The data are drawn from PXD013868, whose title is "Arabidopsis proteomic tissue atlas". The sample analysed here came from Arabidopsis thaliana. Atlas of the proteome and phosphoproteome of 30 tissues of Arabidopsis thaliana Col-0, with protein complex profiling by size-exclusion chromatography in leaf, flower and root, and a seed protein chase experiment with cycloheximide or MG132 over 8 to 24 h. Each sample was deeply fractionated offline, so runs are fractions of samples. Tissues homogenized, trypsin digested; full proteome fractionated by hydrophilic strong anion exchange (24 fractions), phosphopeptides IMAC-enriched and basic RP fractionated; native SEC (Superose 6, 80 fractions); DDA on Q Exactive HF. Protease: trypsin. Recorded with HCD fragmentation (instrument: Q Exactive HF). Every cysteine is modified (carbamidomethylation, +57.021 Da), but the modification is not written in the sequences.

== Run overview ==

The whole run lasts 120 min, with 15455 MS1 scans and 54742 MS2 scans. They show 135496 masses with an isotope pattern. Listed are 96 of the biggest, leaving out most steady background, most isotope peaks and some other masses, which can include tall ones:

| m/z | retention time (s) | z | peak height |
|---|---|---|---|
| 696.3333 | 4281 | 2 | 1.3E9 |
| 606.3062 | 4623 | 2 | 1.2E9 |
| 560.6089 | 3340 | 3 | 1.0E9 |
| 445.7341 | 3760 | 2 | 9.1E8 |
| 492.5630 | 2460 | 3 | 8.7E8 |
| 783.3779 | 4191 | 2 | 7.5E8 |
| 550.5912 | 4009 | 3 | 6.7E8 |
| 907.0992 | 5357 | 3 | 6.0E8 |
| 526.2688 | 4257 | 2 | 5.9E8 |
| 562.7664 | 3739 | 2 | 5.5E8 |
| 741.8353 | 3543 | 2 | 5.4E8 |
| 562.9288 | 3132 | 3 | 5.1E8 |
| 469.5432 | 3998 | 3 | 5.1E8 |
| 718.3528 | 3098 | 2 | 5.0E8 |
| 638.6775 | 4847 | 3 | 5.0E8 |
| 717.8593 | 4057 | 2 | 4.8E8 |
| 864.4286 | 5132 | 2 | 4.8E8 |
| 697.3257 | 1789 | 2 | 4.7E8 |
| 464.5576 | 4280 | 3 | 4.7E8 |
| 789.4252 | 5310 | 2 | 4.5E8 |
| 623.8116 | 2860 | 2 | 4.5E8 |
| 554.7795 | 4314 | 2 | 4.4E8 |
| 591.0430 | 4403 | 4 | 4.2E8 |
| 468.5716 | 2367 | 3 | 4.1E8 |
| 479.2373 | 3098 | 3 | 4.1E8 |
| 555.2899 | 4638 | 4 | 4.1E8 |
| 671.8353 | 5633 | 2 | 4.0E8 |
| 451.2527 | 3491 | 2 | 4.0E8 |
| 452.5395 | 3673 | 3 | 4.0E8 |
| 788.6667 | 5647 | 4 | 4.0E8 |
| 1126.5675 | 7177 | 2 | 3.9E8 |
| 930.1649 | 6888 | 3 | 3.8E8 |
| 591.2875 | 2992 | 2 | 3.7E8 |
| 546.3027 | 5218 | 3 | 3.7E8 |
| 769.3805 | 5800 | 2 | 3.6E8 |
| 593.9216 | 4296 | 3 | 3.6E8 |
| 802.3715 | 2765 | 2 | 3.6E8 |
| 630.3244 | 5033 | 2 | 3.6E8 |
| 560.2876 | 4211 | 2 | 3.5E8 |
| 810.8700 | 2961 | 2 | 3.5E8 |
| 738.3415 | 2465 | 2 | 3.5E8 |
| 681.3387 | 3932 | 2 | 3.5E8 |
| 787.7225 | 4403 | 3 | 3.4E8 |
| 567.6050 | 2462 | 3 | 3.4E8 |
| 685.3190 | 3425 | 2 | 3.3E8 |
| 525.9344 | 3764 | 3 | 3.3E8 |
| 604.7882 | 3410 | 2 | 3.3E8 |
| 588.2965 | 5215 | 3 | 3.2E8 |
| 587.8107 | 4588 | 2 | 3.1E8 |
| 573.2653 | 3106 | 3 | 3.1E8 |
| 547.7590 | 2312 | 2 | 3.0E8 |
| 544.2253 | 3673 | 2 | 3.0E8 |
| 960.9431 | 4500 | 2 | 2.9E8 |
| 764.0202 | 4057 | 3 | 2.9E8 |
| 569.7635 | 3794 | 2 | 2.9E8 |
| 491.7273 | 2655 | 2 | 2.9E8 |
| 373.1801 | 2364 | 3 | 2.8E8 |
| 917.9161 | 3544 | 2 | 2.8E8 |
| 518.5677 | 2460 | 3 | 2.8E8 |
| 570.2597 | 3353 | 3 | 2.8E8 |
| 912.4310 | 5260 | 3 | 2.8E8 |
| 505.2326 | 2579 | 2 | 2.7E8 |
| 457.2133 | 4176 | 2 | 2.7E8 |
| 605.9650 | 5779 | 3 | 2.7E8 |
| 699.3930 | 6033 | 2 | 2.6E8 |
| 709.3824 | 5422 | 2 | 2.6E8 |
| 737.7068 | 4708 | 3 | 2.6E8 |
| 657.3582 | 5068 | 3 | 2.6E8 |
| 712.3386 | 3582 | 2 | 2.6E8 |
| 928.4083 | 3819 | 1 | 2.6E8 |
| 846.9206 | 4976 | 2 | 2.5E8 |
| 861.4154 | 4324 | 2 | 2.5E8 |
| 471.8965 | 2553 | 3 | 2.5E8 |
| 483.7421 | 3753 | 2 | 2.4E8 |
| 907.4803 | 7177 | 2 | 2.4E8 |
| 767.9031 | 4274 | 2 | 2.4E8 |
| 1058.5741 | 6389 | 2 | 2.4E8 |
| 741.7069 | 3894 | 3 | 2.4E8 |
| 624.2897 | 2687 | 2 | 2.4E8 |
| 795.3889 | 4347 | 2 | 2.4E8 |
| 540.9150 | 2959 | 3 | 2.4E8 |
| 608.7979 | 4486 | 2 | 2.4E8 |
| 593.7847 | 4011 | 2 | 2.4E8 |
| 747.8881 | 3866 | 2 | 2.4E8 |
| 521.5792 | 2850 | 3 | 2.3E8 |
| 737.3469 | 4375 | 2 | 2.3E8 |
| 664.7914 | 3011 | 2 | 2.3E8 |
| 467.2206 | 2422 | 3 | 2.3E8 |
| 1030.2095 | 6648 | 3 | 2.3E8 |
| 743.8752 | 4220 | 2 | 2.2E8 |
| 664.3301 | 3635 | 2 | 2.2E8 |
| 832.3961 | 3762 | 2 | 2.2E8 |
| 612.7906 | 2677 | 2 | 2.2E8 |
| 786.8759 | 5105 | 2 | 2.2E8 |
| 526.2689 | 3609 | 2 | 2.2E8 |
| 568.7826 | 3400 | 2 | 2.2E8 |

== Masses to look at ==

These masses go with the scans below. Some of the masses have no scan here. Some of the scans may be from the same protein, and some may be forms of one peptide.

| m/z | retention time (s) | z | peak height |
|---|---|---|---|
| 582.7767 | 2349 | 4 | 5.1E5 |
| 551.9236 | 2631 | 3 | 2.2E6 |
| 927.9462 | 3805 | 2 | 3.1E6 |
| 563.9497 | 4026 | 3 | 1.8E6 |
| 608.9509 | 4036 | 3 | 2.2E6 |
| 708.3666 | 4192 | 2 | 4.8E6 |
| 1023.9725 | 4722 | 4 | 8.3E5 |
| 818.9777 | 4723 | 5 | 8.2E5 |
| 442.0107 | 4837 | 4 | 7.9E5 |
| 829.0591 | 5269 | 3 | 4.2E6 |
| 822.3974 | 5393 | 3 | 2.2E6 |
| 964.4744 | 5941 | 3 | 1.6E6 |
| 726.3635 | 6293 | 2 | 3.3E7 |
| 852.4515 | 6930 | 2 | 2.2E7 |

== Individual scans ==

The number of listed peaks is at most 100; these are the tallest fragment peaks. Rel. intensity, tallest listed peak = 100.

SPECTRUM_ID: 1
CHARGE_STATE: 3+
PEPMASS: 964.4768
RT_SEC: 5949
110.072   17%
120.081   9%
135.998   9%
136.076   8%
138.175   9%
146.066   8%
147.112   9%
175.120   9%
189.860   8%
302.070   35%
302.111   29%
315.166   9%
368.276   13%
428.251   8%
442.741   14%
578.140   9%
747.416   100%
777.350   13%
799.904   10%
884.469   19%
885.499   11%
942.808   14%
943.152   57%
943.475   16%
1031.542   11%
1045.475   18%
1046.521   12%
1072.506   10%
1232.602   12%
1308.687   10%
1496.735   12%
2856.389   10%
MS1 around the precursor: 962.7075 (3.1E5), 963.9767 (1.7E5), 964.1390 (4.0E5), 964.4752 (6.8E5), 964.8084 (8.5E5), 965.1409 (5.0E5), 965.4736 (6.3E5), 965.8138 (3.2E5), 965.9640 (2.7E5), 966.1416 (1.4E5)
Fragment ions: imm(H) 110.07, imm(F) 120.08, y1+ 175.12, b3+ 315.17, b4+ 428.25, y8++ 442.74, y7+ 747.42, y8+ 884.47, parent-CH4SO+++ 942.81, y9+ 1031.54, b18++ 1072.51
Sequence: VTNLSEDTREPDLM(ox)ELFHPFGAVTR selected as M+1
Posterior probability: 90%
Protein: Eukaryotic translation initiation factor 3 subunit G (AT9943_LOCUS10712, A0A7G2EKT1)

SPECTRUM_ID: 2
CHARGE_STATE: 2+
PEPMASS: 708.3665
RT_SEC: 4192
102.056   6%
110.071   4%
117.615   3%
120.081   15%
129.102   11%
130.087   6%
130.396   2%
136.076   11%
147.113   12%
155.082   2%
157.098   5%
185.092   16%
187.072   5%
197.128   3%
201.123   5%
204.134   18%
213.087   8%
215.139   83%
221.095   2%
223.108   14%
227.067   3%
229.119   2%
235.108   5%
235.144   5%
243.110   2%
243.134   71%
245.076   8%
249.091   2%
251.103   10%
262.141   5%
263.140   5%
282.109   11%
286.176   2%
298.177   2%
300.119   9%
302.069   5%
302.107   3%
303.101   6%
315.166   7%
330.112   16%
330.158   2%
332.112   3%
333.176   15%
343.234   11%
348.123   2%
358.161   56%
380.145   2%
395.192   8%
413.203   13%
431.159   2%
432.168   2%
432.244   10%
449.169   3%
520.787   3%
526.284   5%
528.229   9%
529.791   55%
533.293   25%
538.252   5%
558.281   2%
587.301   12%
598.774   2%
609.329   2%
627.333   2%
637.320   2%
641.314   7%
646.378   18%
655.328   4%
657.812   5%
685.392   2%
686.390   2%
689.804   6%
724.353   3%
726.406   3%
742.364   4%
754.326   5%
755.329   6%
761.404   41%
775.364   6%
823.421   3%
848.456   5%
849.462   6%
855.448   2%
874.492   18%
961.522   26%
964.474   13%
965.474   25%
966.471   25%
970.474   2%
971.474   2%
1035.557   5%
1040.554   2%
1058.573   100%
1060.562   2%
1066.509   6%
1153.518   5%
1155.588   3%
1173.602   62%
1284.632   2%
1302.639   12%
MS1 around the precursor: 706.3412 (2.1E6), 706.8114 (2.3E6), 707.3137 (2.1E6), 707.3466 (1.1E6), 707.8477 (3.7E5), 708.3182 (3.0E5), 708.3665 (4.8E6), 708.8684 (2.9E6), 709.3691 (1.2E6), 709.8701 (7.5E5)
Fragment ions: imm(E) 102.06, y1-H2O+ 129.10, y1-NH3+ 130.09, y1+ 147.11, int PS-CO 157.10, int PS 185.09, int EG 187.07, int SL 201.12, y2+ 204.13, int DP 213.09, a2+ 215.14, int ED-H2O 227.07, int LD 229.12, b2+ 243.13, int ED 245.08, int DPS-H2O 282.11, int PSL 298.18, int DPS 300.12, y3-H2O+ 315.17, y3+ 333.18, b3+ 358.16, int DPSL 413.20, y4+ 432.24, y10-H2O++ 520.79, int PSLDI 526.28, y10++ 529.79, y5+ 533.29, y11++ 587.30, a6+ 627.33, b6-H2O+ 637.32, y6+ 646.38, b6+ 655.33, y7+ 761.40, y8+ 874.49, y9+ 961.52, b9-H2O+ 966.47, y10-H2O+ 1040.55, y10+ 1058.57, y11-H2O+ 1155.59, y11+ 1173.60, y12-H2O+ 1284.63, y12+ 1302.64
Sequence: IEDPSLDITVEGK
Posterior probability: 99%
Protein: DExH-box ATP-dependent RNA helicase DExH1 (At2g35920, F4ILR7)
Probably mixed in: EAM(ox)TPLSEFEDK (2+, m/z 706.81): y2+ 262.14, b3+ 348.12, b4+ 449.17, y4+ 538.25, y6+ 754.33

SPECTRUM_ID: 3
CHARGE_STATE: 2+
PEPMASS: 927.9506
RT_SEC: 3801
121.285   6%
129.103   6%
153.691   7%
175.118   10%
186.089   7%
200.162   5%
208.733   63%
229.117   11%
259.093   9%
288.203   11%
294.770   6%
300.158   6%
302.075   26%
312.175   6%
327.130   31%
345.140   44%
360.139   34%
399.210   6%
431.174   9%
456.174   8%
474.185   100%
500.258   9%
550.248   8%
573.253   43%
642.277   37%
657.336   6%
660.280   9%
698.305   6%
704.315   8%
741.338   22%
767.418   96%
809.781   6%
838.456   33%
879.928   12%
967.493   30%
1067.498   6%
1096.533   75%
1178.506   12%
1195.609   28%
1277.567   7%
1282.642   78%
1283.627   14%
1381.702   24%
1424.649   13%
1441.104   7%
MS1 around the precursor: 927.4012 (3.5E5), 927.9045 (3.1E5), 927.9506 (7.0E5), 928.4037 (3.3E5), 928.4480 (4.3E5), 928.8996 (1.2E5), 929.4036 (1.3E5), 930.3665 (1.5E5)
Fragment ions: y1+ 175.12, int EV 229.12, int EE 259.09, y2+ 312.18, b3-H2O+ 327.13, b3+ 345.14, int TEE 360.14, y3+ 399.21, b4-H2O+ 456.17, b4+ 474.19, y4+ 500.26, b5+ 573.25, b6-H2O+ 642.28, b6+ 660.28, b7-H2O+ 741.34, y7+ 767.42, y8+ 838.46, y9+ 967.49, y10+ 1096.53, y11+ 1195.61, y12+ 1282.64, y13+ 1381.70
Sequence: (carb)-ATEEVSVEEAPGLTSHR
Posterior probability: 90%
Protein: Cytochrome P450 71B6 (CYP71B6, O65787)

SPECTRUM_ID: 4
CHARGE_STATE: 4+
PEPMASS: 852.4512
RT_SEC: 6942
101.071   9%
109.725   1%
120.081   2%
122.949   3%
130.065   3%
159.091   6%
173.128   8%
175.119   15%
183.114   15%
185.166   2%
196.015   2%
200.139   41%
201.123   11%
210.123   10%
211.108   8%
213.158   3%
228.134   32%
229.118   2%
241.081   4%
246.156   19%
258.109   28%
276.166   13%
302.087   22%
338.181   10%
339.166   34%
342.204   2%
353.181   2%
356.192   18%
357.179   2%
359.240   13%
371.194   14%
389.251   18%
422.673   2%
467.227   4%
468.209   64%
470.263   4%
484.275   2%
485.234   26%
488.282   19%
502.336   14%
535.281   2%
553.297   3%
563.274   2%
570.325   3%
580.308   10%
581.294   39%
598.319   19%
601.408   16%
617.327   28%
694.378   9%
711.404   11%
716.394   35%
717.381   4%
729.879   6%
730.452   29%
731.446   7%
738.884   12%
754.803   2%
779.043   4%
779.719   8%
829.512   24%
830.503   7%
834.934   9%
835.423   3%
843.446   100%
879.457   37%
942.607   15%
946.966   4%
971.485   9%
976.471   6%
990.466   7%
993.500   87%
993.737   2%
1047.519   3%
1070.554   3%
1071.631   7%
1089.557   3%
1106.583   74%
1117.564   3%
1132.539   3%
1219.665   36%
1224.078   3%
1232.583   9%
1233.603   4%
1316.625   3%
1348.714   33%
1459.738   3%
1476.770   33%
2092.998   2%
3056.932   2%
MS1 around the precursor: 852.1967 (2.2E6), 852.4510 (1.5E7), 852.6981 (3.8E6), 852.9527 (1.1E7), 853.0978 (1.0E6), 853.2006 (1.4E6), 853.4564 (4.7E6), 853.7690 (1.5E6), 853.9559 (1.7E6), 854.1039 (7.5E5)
Fragment ions: imm(W) 159.09, a2+ 173.13, y1+ 175.12, b2-H2O+ 183.11, b2+ 201.12, y2+ 276.17, int LHS 338.18, int ELV 342.20, int IGNA 356.19, b7-NH3++ 371.19, y3+ 389.25, y4+ 502.34, y5+ 601.41, y6+ 730.45, b23+++ 779.04, y7+ 829.51, y8+ 942.61, b18++ 946.97, b19++ 990.47, y28+++ 993.50, y9+ 1071.63, b22++ 1132.54, b24-NH3++ 1224.08, b24++ 1232.58, b12+ 1316.63, b20+ 2093.00
Sequence: TVINSKDDEGWAPLHSAASIGNAELVEVLLTR selected as M+1
Posterior probability: 99%
Protein: Putative ankyrin (At2g03430, Q9ZQ79)

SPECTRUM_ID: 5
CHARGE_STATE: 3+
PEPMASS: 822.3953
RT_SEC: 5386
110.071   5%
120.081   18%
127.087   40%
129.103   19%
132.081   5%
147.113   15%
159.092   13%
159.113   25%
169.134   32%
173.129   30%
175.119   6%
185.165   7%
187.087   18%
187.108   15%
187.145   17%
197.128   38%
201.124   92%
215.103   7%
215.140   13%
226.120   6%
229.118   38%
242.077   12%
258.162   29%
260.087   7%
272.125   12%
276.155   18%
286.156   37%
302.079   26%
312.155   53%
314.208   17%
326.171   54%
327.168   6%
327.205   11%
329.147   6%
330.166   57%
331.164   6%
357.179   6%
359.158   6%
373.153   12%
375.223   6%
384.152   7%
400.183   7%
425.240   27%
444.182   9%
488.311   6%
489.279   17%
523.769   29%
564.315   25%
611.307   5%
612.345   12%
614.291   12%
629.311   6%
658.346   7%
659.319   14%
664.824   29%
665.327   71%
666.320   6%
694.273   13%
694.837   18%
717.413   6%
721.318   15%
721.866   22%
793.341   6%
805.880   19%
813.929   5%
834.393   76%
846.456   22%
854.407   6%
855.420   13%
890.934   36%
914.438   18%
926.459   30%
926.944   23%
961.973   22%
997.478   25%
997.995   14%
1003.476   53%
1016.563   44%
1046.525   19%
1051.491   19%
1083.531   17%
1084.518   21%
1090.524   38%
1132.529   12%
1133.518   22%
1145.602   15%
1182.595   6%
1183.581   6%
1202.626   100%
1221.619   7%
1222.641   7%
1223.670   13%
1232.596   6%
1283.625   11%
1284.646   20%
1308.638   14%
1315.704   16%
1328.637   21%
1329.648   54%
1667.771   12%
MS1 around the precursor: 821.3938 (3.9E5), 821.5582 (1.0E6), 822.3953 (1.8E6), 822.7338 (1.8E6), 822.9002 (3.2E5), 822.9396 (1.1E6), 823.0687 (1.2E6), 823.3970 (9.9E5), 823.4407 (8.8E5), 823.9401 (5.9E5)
Fragment ions: imm(H) 110.07, imm(F) 120.08, imm(W) 159.09, y1+ 175.12, a2+ 258.16, int EAA 272.13, b2+ 286.16, int AAAI 327.21, int GEAA 329.15, int WGE 373.15, y5+ 489.28, y11++ 611.31, b6+ 614.29, y16++ 805.88, y17++ 834.39, y18++ 890.93, y8+ 914.44, y19++ 926.46, y20++ 961.97, y21++ 997.48, y9+ 1051.49, y23++ 1090.52, y24++ 1183.58, y11+ 1221.62, y12+ 1308.64, y17+ 1667.77
Sequence: VWGEAAAIGSGSASGLHFYDLSGGR
Posterior probability: 90%
Protein: Protein ENDOPLASMIC RETICULUM-ARRESTED PEN3 (EAP3, Q9S7R7)
Probably mixed in: SLLPVEPLVEECEK (2+, m/z 821.42): y1+ 147.11, b2+ 201.12, y2+ 276.16, b3+ 314.21, y5+ 694.27, y6+ 793.34, y8+ 1003.48, y11+ 1328.64

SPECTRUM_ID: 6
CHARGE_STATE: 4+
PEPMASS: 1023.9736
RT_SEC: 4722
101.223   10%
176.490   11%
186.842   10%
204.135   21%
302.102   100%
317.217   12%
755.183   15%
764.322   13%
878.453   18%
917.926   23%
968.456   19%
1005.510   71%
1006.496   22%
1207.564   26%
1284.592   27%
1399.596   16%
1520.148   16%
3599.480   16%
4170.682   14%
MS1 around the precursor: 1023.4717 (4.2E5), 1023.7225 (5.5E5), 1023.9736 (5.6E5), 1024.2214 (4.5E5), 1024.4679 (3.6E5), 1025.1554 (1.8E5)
Fragment ions: y2+ 204.14, y3+ 317.22, b15++ 917.93, b16++ 968.46, b10+ 1207.56, y11+ 1284.59
Sequence: RPTAQQCLDHPWMNVTTQNDAENVDDQMNNLHIKG selected as M+2
Posterior probability: 55%
Protein: non-specific serine/threonine protein kinase (At4g35500, F4JN22), if the peptide is right

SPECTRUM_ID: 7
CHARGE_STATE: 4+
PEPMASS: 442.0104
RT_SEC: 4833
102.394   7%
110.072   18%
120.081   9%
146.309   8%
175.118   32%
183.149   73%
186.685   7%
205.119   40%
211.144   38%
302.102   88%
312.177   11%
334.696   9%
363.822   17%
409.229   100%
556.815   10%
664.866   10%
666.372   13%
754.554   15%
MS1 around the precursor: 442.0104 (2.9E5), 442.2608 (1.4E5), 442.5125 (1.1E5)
Fragment ions: imm(H) 110.07, y1+ 175.12, a2+ 183.15, y3++ 205.12, b2+ 211.14, y2+ 312.18, y3+ 409.23, y12++ 664.87, y6+ 666.37
Sequence: LPILGNIHQLGSLPHR
Posterior probability: 45%
Not ruled out: LPLLGNIHQLGSLPHR (45%)
Protein: Cytochrome P450 71B6 (CYP71B6, O65787)

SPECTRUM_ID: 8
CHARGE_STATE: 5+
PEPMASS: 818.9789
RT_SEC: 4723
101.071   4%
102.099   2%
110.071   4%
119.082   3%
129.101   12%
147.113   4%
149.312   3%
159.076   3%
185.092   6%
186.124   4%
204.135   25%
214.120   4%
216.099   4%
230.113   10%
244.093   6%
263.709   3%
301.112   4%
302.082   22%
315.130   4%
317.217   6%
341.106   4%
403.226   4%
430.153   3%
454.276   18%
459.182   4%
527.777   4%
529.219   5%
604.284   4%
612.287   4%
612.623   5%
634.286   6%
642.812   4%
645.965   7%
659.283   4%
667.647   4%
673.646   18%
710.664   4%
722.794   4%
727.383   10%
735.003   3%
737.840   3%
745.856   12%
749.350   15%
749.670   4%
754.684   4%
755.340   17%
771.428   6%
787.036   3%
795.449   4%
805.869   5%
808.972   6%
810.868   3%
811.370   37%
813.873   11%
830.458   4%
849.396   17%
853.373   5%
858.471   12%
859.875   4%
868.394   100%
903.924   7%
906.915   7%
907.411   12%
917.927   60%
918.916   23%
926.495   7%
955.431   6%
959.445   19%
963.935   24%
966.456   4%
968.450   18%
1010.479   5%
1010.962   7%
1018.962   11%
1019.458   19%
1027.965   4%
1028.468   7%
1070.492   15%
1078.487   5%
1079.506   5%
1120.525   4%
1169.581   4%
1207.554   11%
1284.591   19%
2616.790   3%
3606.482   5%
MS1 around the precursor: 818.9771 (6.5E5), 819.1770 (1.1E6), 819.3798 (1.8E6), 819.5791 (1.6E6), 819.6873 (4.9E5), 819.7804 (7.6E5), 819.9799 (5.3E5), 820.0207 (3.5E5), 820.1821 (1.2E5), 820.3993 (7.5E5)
Fragment ions: imm(Q) 101.07, imm(H) 110.07, y2-H2O+ 186.12, y2+ 204.14, int NV 214.12, int EN-CO 216.10, int TQ 230.11, int EN 244.09, int NDA 301.11, int AEN 315.13, y3+ 317.22, int NDAE 430.15, y4+ 454.28, int TQND 459.18, y9++ 527.78, int PWMN 529.22, b10++ 604.28, b15+++ 612.29, b15+++ isotope 612.62, y11-NH3++ 634.29, y11++ 642.81, b16+++ 645.97, b12++ 745.86, y13++ 749.35, y7+ 795.45, b13++ 811.37, y14++ 813.87, y15++ 849.40, b14-NH3++ 859.88, b14++ 868.39, y16++ 906.92, y16++ isotope 907.41, b15++ 917.93, y8+ 926.50, y17-NH3++ 955.43, b16-H2O++ 959.45, y17++ 963.94, b16++ 968.45, b17++ 1018.96, y18-NH3++ 1019.46, y18++ 1027.97, y18++ isotope 1028.47, b9+ 1070.49, y19++ 1078.49, y10+ 1169.58, b10+ 1207.55, y11+ 1284.59
Sequence: RPTAQQCLDHPWMNVTTQNDAENVDDQMNNLHIKG
Posterior probability: 99%
Protein: non-specific serine/threonine protein kinase (At4g35500, F4JN22)

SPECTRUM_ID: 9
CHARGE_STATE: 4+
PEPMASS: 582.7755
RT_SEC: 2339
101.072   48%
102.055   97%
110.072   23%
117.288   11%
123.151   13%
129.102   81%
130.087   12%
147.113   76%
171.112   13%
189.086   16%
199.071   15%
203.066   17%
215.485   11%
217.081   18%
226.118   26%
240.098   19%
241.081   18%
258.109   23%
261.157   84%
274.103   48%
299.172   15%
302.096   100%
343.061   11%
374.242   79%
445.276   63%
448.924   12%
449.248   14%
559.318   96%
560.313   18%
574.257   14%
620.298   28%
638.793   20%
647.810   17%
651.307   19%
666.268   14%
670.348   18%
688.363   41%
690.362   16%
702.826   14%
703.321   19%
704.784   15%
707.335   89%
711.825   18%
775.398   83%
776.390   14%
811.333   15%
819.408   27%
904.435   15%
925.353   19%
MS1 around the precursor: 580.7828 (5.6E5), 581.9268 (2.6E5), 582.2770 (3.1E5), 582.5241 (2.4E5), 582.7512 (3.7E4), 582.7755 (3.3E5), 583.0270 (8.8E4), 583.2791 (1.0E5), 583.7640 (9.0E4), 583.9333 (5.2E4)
Fragment ions: imm(Q) 101.07, imm(E) 102.06, imm(H) 110.07, y1-H2O+ 129.10, y1-NH3+ 130.09, y1+ 147.11, a2+ 171.11, int ES-CO 189.09, int ES-H2O 199.07, int SD 203.07, int ES 217.08, int QE-H2O 240.10, int QE 258.11, y2+ 261.16, int NAL 299.17, y3+ 374.24, y4+ 445.28, b4+ 449.25, y5+ 559.32, b11-H2O++ 638.79, b11++ 647.81, b6+ 651.31, y6-H2O+ 670.35, y6+ 688.36, b12-H2O++ 702.83, b12-NH3++ 703.32, b12++ 711.83, y7+ 775.40, y8+ 904.44
Sequence: TPLHSDEKQEEQESENALNK selected as M+2
Posterior probability: 98%
Protein: Protein CHROMATIN REMODELING 4 (CHR4, F4KBP5)

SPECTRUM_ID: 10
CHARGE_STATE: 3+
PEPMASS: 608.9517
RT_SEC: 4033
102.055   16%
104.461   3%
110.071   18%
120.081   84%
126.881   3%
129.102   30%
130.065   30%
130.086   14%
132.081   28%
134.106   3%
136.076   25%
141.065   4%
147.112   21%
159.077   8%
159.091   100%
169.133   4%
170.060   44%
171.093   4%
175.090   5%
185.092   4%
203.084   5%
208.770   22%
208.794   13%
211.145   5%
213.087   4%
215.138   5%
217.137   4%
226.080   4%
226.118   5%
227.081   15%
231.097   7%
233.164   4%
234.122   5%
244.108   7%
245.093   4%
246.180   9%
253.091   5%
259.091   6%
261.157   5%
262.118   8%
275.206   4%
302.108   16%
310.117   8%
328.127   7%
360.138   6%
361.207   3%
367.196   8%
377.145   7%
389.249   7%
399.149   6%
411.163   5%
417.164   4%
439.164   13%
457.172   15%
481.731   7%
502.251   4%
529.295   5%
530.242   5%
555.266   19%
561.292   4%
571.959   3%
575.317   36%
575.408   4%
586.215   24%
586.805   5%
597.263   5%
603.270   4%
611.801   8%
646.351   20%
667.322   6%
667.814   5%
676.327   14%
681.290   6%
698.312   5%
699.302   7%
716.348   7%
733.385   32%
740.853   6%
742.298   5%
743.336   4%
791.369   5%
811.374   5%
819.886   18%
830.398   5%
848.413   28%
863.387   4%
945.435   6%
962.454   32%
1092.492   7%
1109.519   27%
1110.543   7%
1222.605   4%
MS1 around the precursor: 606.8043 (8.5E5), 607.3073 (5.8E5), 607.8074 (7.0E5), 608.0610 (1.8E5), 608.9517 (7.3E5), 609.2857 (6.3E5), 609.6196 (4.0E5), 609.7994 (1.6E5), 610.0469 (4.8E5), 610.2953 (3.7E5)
Fragment ions: imm(E) 102.06, imm(F) 120.08, y1-H2O+ 129.10, y1-NH3+ 130.09, int GT-H2O 141.07, y1+ 147.11, int GT 159.08, imm(W) 159.09, int TE-H2O 213.09, int TE 231.10, int LF-CO 233.16, int FN-CO 234.12, b2+ 244.11, int EE 259.09, int LF 261.16, int FN 262.12, y2+ 275.21, int TEE 360.14, y7++ 367.20, int FND 377.15, y3+ 389.25, int GTEE 417.16, y9++ 481.73, y10++ 555.27, y5+ 575.32, parent-NH3+++ 603.27, y11++ 611.80, y6+ 646.35, y12-H2O++ 667.32, y12-NH3++ 667.81, y12++ 676.33, b6-H2O+ 698.31, y7-NH3+ 716.35, y7+ 733.39, y13++ 740.85, y14++ 791.37, y15-NH3++ 811.37, y15++ 819.89, y8-H2O+ 830.40, y8+ 848.41, b7+ 863.39, y9-NH3+ 945.44, y9+ 962.45, y10-NH3+ 1092.49, y10+ 1109.52, y11+ 1222.61
Sequence: WGTEELFNDSAGENKK
Posterior probability: 99%
Protein: Protein CHROMATIN REMODELING 4 (CHR4, F4KBP5)

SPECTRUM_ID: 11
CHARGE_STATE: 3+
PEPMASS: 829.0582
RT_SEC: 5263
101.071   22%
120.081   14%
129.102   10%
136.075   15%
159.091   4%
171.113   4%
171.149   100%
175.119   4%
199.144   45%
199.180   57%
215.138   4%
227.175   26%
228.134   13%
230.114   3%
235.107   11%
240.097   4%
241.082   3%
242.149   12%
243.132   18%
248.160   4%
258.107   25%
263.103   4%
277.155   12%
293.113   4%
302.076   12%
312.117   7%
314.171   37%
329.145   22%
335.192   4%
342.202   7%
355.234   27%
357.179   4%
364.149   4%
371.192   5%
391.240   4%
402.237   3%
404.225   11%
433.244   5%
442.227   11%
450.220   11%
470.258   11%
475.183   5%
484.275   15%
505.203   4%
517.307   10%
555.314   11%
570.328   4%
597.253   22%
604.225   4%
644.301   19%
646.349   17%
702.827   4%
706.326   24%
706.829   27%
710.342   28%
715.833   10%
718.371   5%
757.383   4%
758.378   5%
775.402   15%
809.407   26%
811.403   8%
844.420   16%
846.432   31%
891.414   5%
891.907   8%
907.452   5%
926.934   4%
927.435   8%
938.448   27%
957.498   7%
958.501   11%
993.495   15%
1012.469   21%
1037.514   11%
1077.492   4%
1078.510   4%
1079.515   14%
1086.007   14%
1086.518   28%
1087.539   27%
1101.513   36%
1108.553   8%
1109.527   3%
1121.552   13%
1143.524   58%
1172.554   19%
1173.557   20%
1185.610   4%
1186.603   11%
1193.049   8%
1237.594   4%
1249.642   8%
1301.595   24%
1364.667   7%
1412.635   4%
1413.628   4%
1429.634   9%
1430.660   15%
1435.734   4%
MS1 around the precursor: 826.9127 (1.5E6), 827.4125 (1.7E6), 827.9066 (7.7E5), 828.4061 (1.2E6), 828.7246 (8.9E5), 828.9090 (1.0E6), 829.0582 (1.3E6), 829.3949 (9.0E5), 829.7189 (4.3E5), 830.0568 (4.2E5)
Fragment ions: imm(Q) 101.07, imm(F) 120.08, imm(W) 159.09, a2+ 171.15, y1+ 175.12, b2+ 199.14, b3+ 314.17, int EIQ 371.19, y3+ 404.23, y4+ 517.31, y5+ 646.35, y12++ 718.37, y6-H2O+ 757.38, y6-NH3+ 758.38, y6+ 775.40, y13++ 811.40, y7+ 846.43, y14++ 891.41, y15++ 926.93, y15++ isotope 927.44, y8+ 993.50, y17++ 1012.47, y18-NH3++ 1077.49, y18++ 1086.01, y9+ 1121.55, y19++ 1143.52, y20++ 1193.05, y10+ 1249.64, y11+ 1364.67, y12+ 1435.73
Sequence: VVDFGNACWADKQFAEEIQTR selected as M+1
Posterior probability: 99%
Protein: non-specific serine/threonine protein kinase (At4g35500, F4JN22)

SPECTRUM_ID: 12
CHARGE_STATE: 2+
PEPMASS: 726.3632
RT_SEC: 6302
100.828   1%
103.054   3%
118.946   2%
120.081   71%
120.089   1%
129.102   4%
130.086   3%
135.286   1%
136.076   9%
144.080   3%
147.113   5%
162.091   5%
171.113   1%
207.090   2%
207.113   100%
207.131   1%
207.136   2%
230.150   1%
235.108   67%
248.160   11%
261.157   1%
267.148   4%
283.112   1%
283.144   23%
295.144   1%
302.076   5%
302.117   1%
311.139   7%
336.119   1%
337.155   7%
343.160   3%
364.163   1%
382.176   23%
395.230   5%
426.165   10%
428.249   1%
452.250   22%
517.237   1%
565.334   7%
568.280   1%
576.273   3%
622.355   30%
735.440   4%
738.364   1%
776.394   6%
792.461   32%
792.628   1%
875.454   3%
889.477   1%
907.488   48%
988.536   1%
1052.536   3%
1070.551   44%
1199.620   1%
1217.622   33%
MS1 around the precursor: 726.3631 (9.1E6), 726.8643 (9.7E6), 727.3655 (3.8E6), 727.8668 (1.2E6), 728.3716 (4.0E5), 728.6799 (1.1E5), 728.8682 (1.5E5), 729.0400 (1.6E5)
Fragment ions: imm(F) 120.08, y1-H2O+ 129.10, y1-NH3+ 130.09, imm(Y) 136.08, y1+ 147.11, int GL 171.11, a2+ 207.11, y2-H2O+ 230.15, b2+ 235.11, y2+ 248.16, int FF-CO 267.15, int FY-CO 283.14, int FF 295.14, int FY 311.14, int YDG 336.12, int DGLG 343.16, b3-H2O+ 364.16, b3+ 382.18, y3+ 395.23, int FYD 426.17, y4+ 452.25, y5+ 565.33, y6+ 622.36, y7+ 735.44, y8+ 792.46, y9-H2O+ 889.48, y9+ 907.49, y10-H2O+ 1052.54, y10+ 1070.55, y11-H2O+ 1199.62, y11+ 1217.62
Sequence: SFFYDGLGLGFTK
Posterior probability: 99%
Protein: Cytochrome P450 71B6 (CYP71B6, O65787)

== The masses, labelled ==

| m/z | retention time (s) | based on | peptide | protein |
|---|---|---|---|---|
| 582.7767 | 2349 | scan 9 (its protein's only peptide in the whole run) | TPLHSDEKQEEQESENALNK selected as M+2 | CHR4 (rests on one peptide) |
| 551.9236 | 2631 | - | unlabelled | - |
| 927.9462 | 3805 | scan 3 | (carb)-ATEEVSVEEAPGLTSHR | CYP71B6 |
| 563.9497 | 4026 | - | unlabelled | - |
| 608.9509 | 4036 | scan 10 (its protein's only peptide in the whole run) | WGTEELFNDSAGENKK | CHR4 (rests on one peptide) |
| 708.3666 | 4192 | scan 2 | IEDPSLDITVEGK | At2g35920 |
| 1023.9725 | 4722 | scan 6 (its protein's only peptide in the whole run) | RPTAQQCLDHPWMNVTTQNDAENVDDQMNNLHIKG selected as M+2 (uncertain) | non-specific serine/threonine protein kinase (F4JN22), if the peptide is right (rests on one peptide) |
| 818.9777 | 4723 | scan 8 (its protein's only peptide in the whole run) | RPTAQQCLDHPWMNVTTQNDAENVDDQMNNLHIKG | non-specific serine/threonine protein kinase (F4JN22) (rests on one peptide) |
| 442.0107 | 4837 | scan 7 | LPILGNIHQLGSLPHR (I or L uncertain) | CYP71B6 |
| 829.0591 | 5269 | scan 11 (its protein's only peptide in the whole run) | VVDFGNACWADKQFAEEIQTR selected as M+1 | non-specific serine/threonine protein kinase (F4JN22) (rests on one peptide) |
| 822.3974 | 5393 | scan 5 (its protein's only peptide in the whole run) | VWGEAAAIGSGSASGLHFYDLSGGR | EAP3 (rests on one peptide) |
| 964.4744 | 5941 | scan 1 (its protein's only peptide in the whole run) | VTNLSEDTREPDLM(ox)ELFHPFGAVTR selected as M+1 | Eukaryotic translation initiation factor 3 subunit G (A0A7G2EKT1) (rests on one peptide) |
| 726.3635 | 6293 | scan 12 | SFFYDGLGLGFTK | CYP71B6 |
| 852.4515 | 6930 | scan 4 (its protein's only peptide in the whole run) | TVINSKDDEGWAPLHSAASIGNAELVEVLLTR selected as M+1 | Putative ankyrin (Q9ZQ79) (rests on one peptide) |

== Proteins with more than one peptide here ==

- Scans 3, 7 and 12: 3 peptides of Cytochrome P450 71B6 (CYP71B6, O65787). These scans cover residues 43-58, 111-123 and 471-487 of its 503 residues.
- Scans 8 and 11: 2 peptides of non-specific serine/threonine protein kinase (At4g35500, F4JN22). These scans cover residues 259-279 and 405-439 of its 439 residues. Scan 6 may belong here too.
- Scans 9 and 10: 2 peptides of Protein CHROMATIN REMODELING 4 (CHR4, F4KBP5). These scans cover residues 1169-1184 and 2165-2184 of its 2223 residues.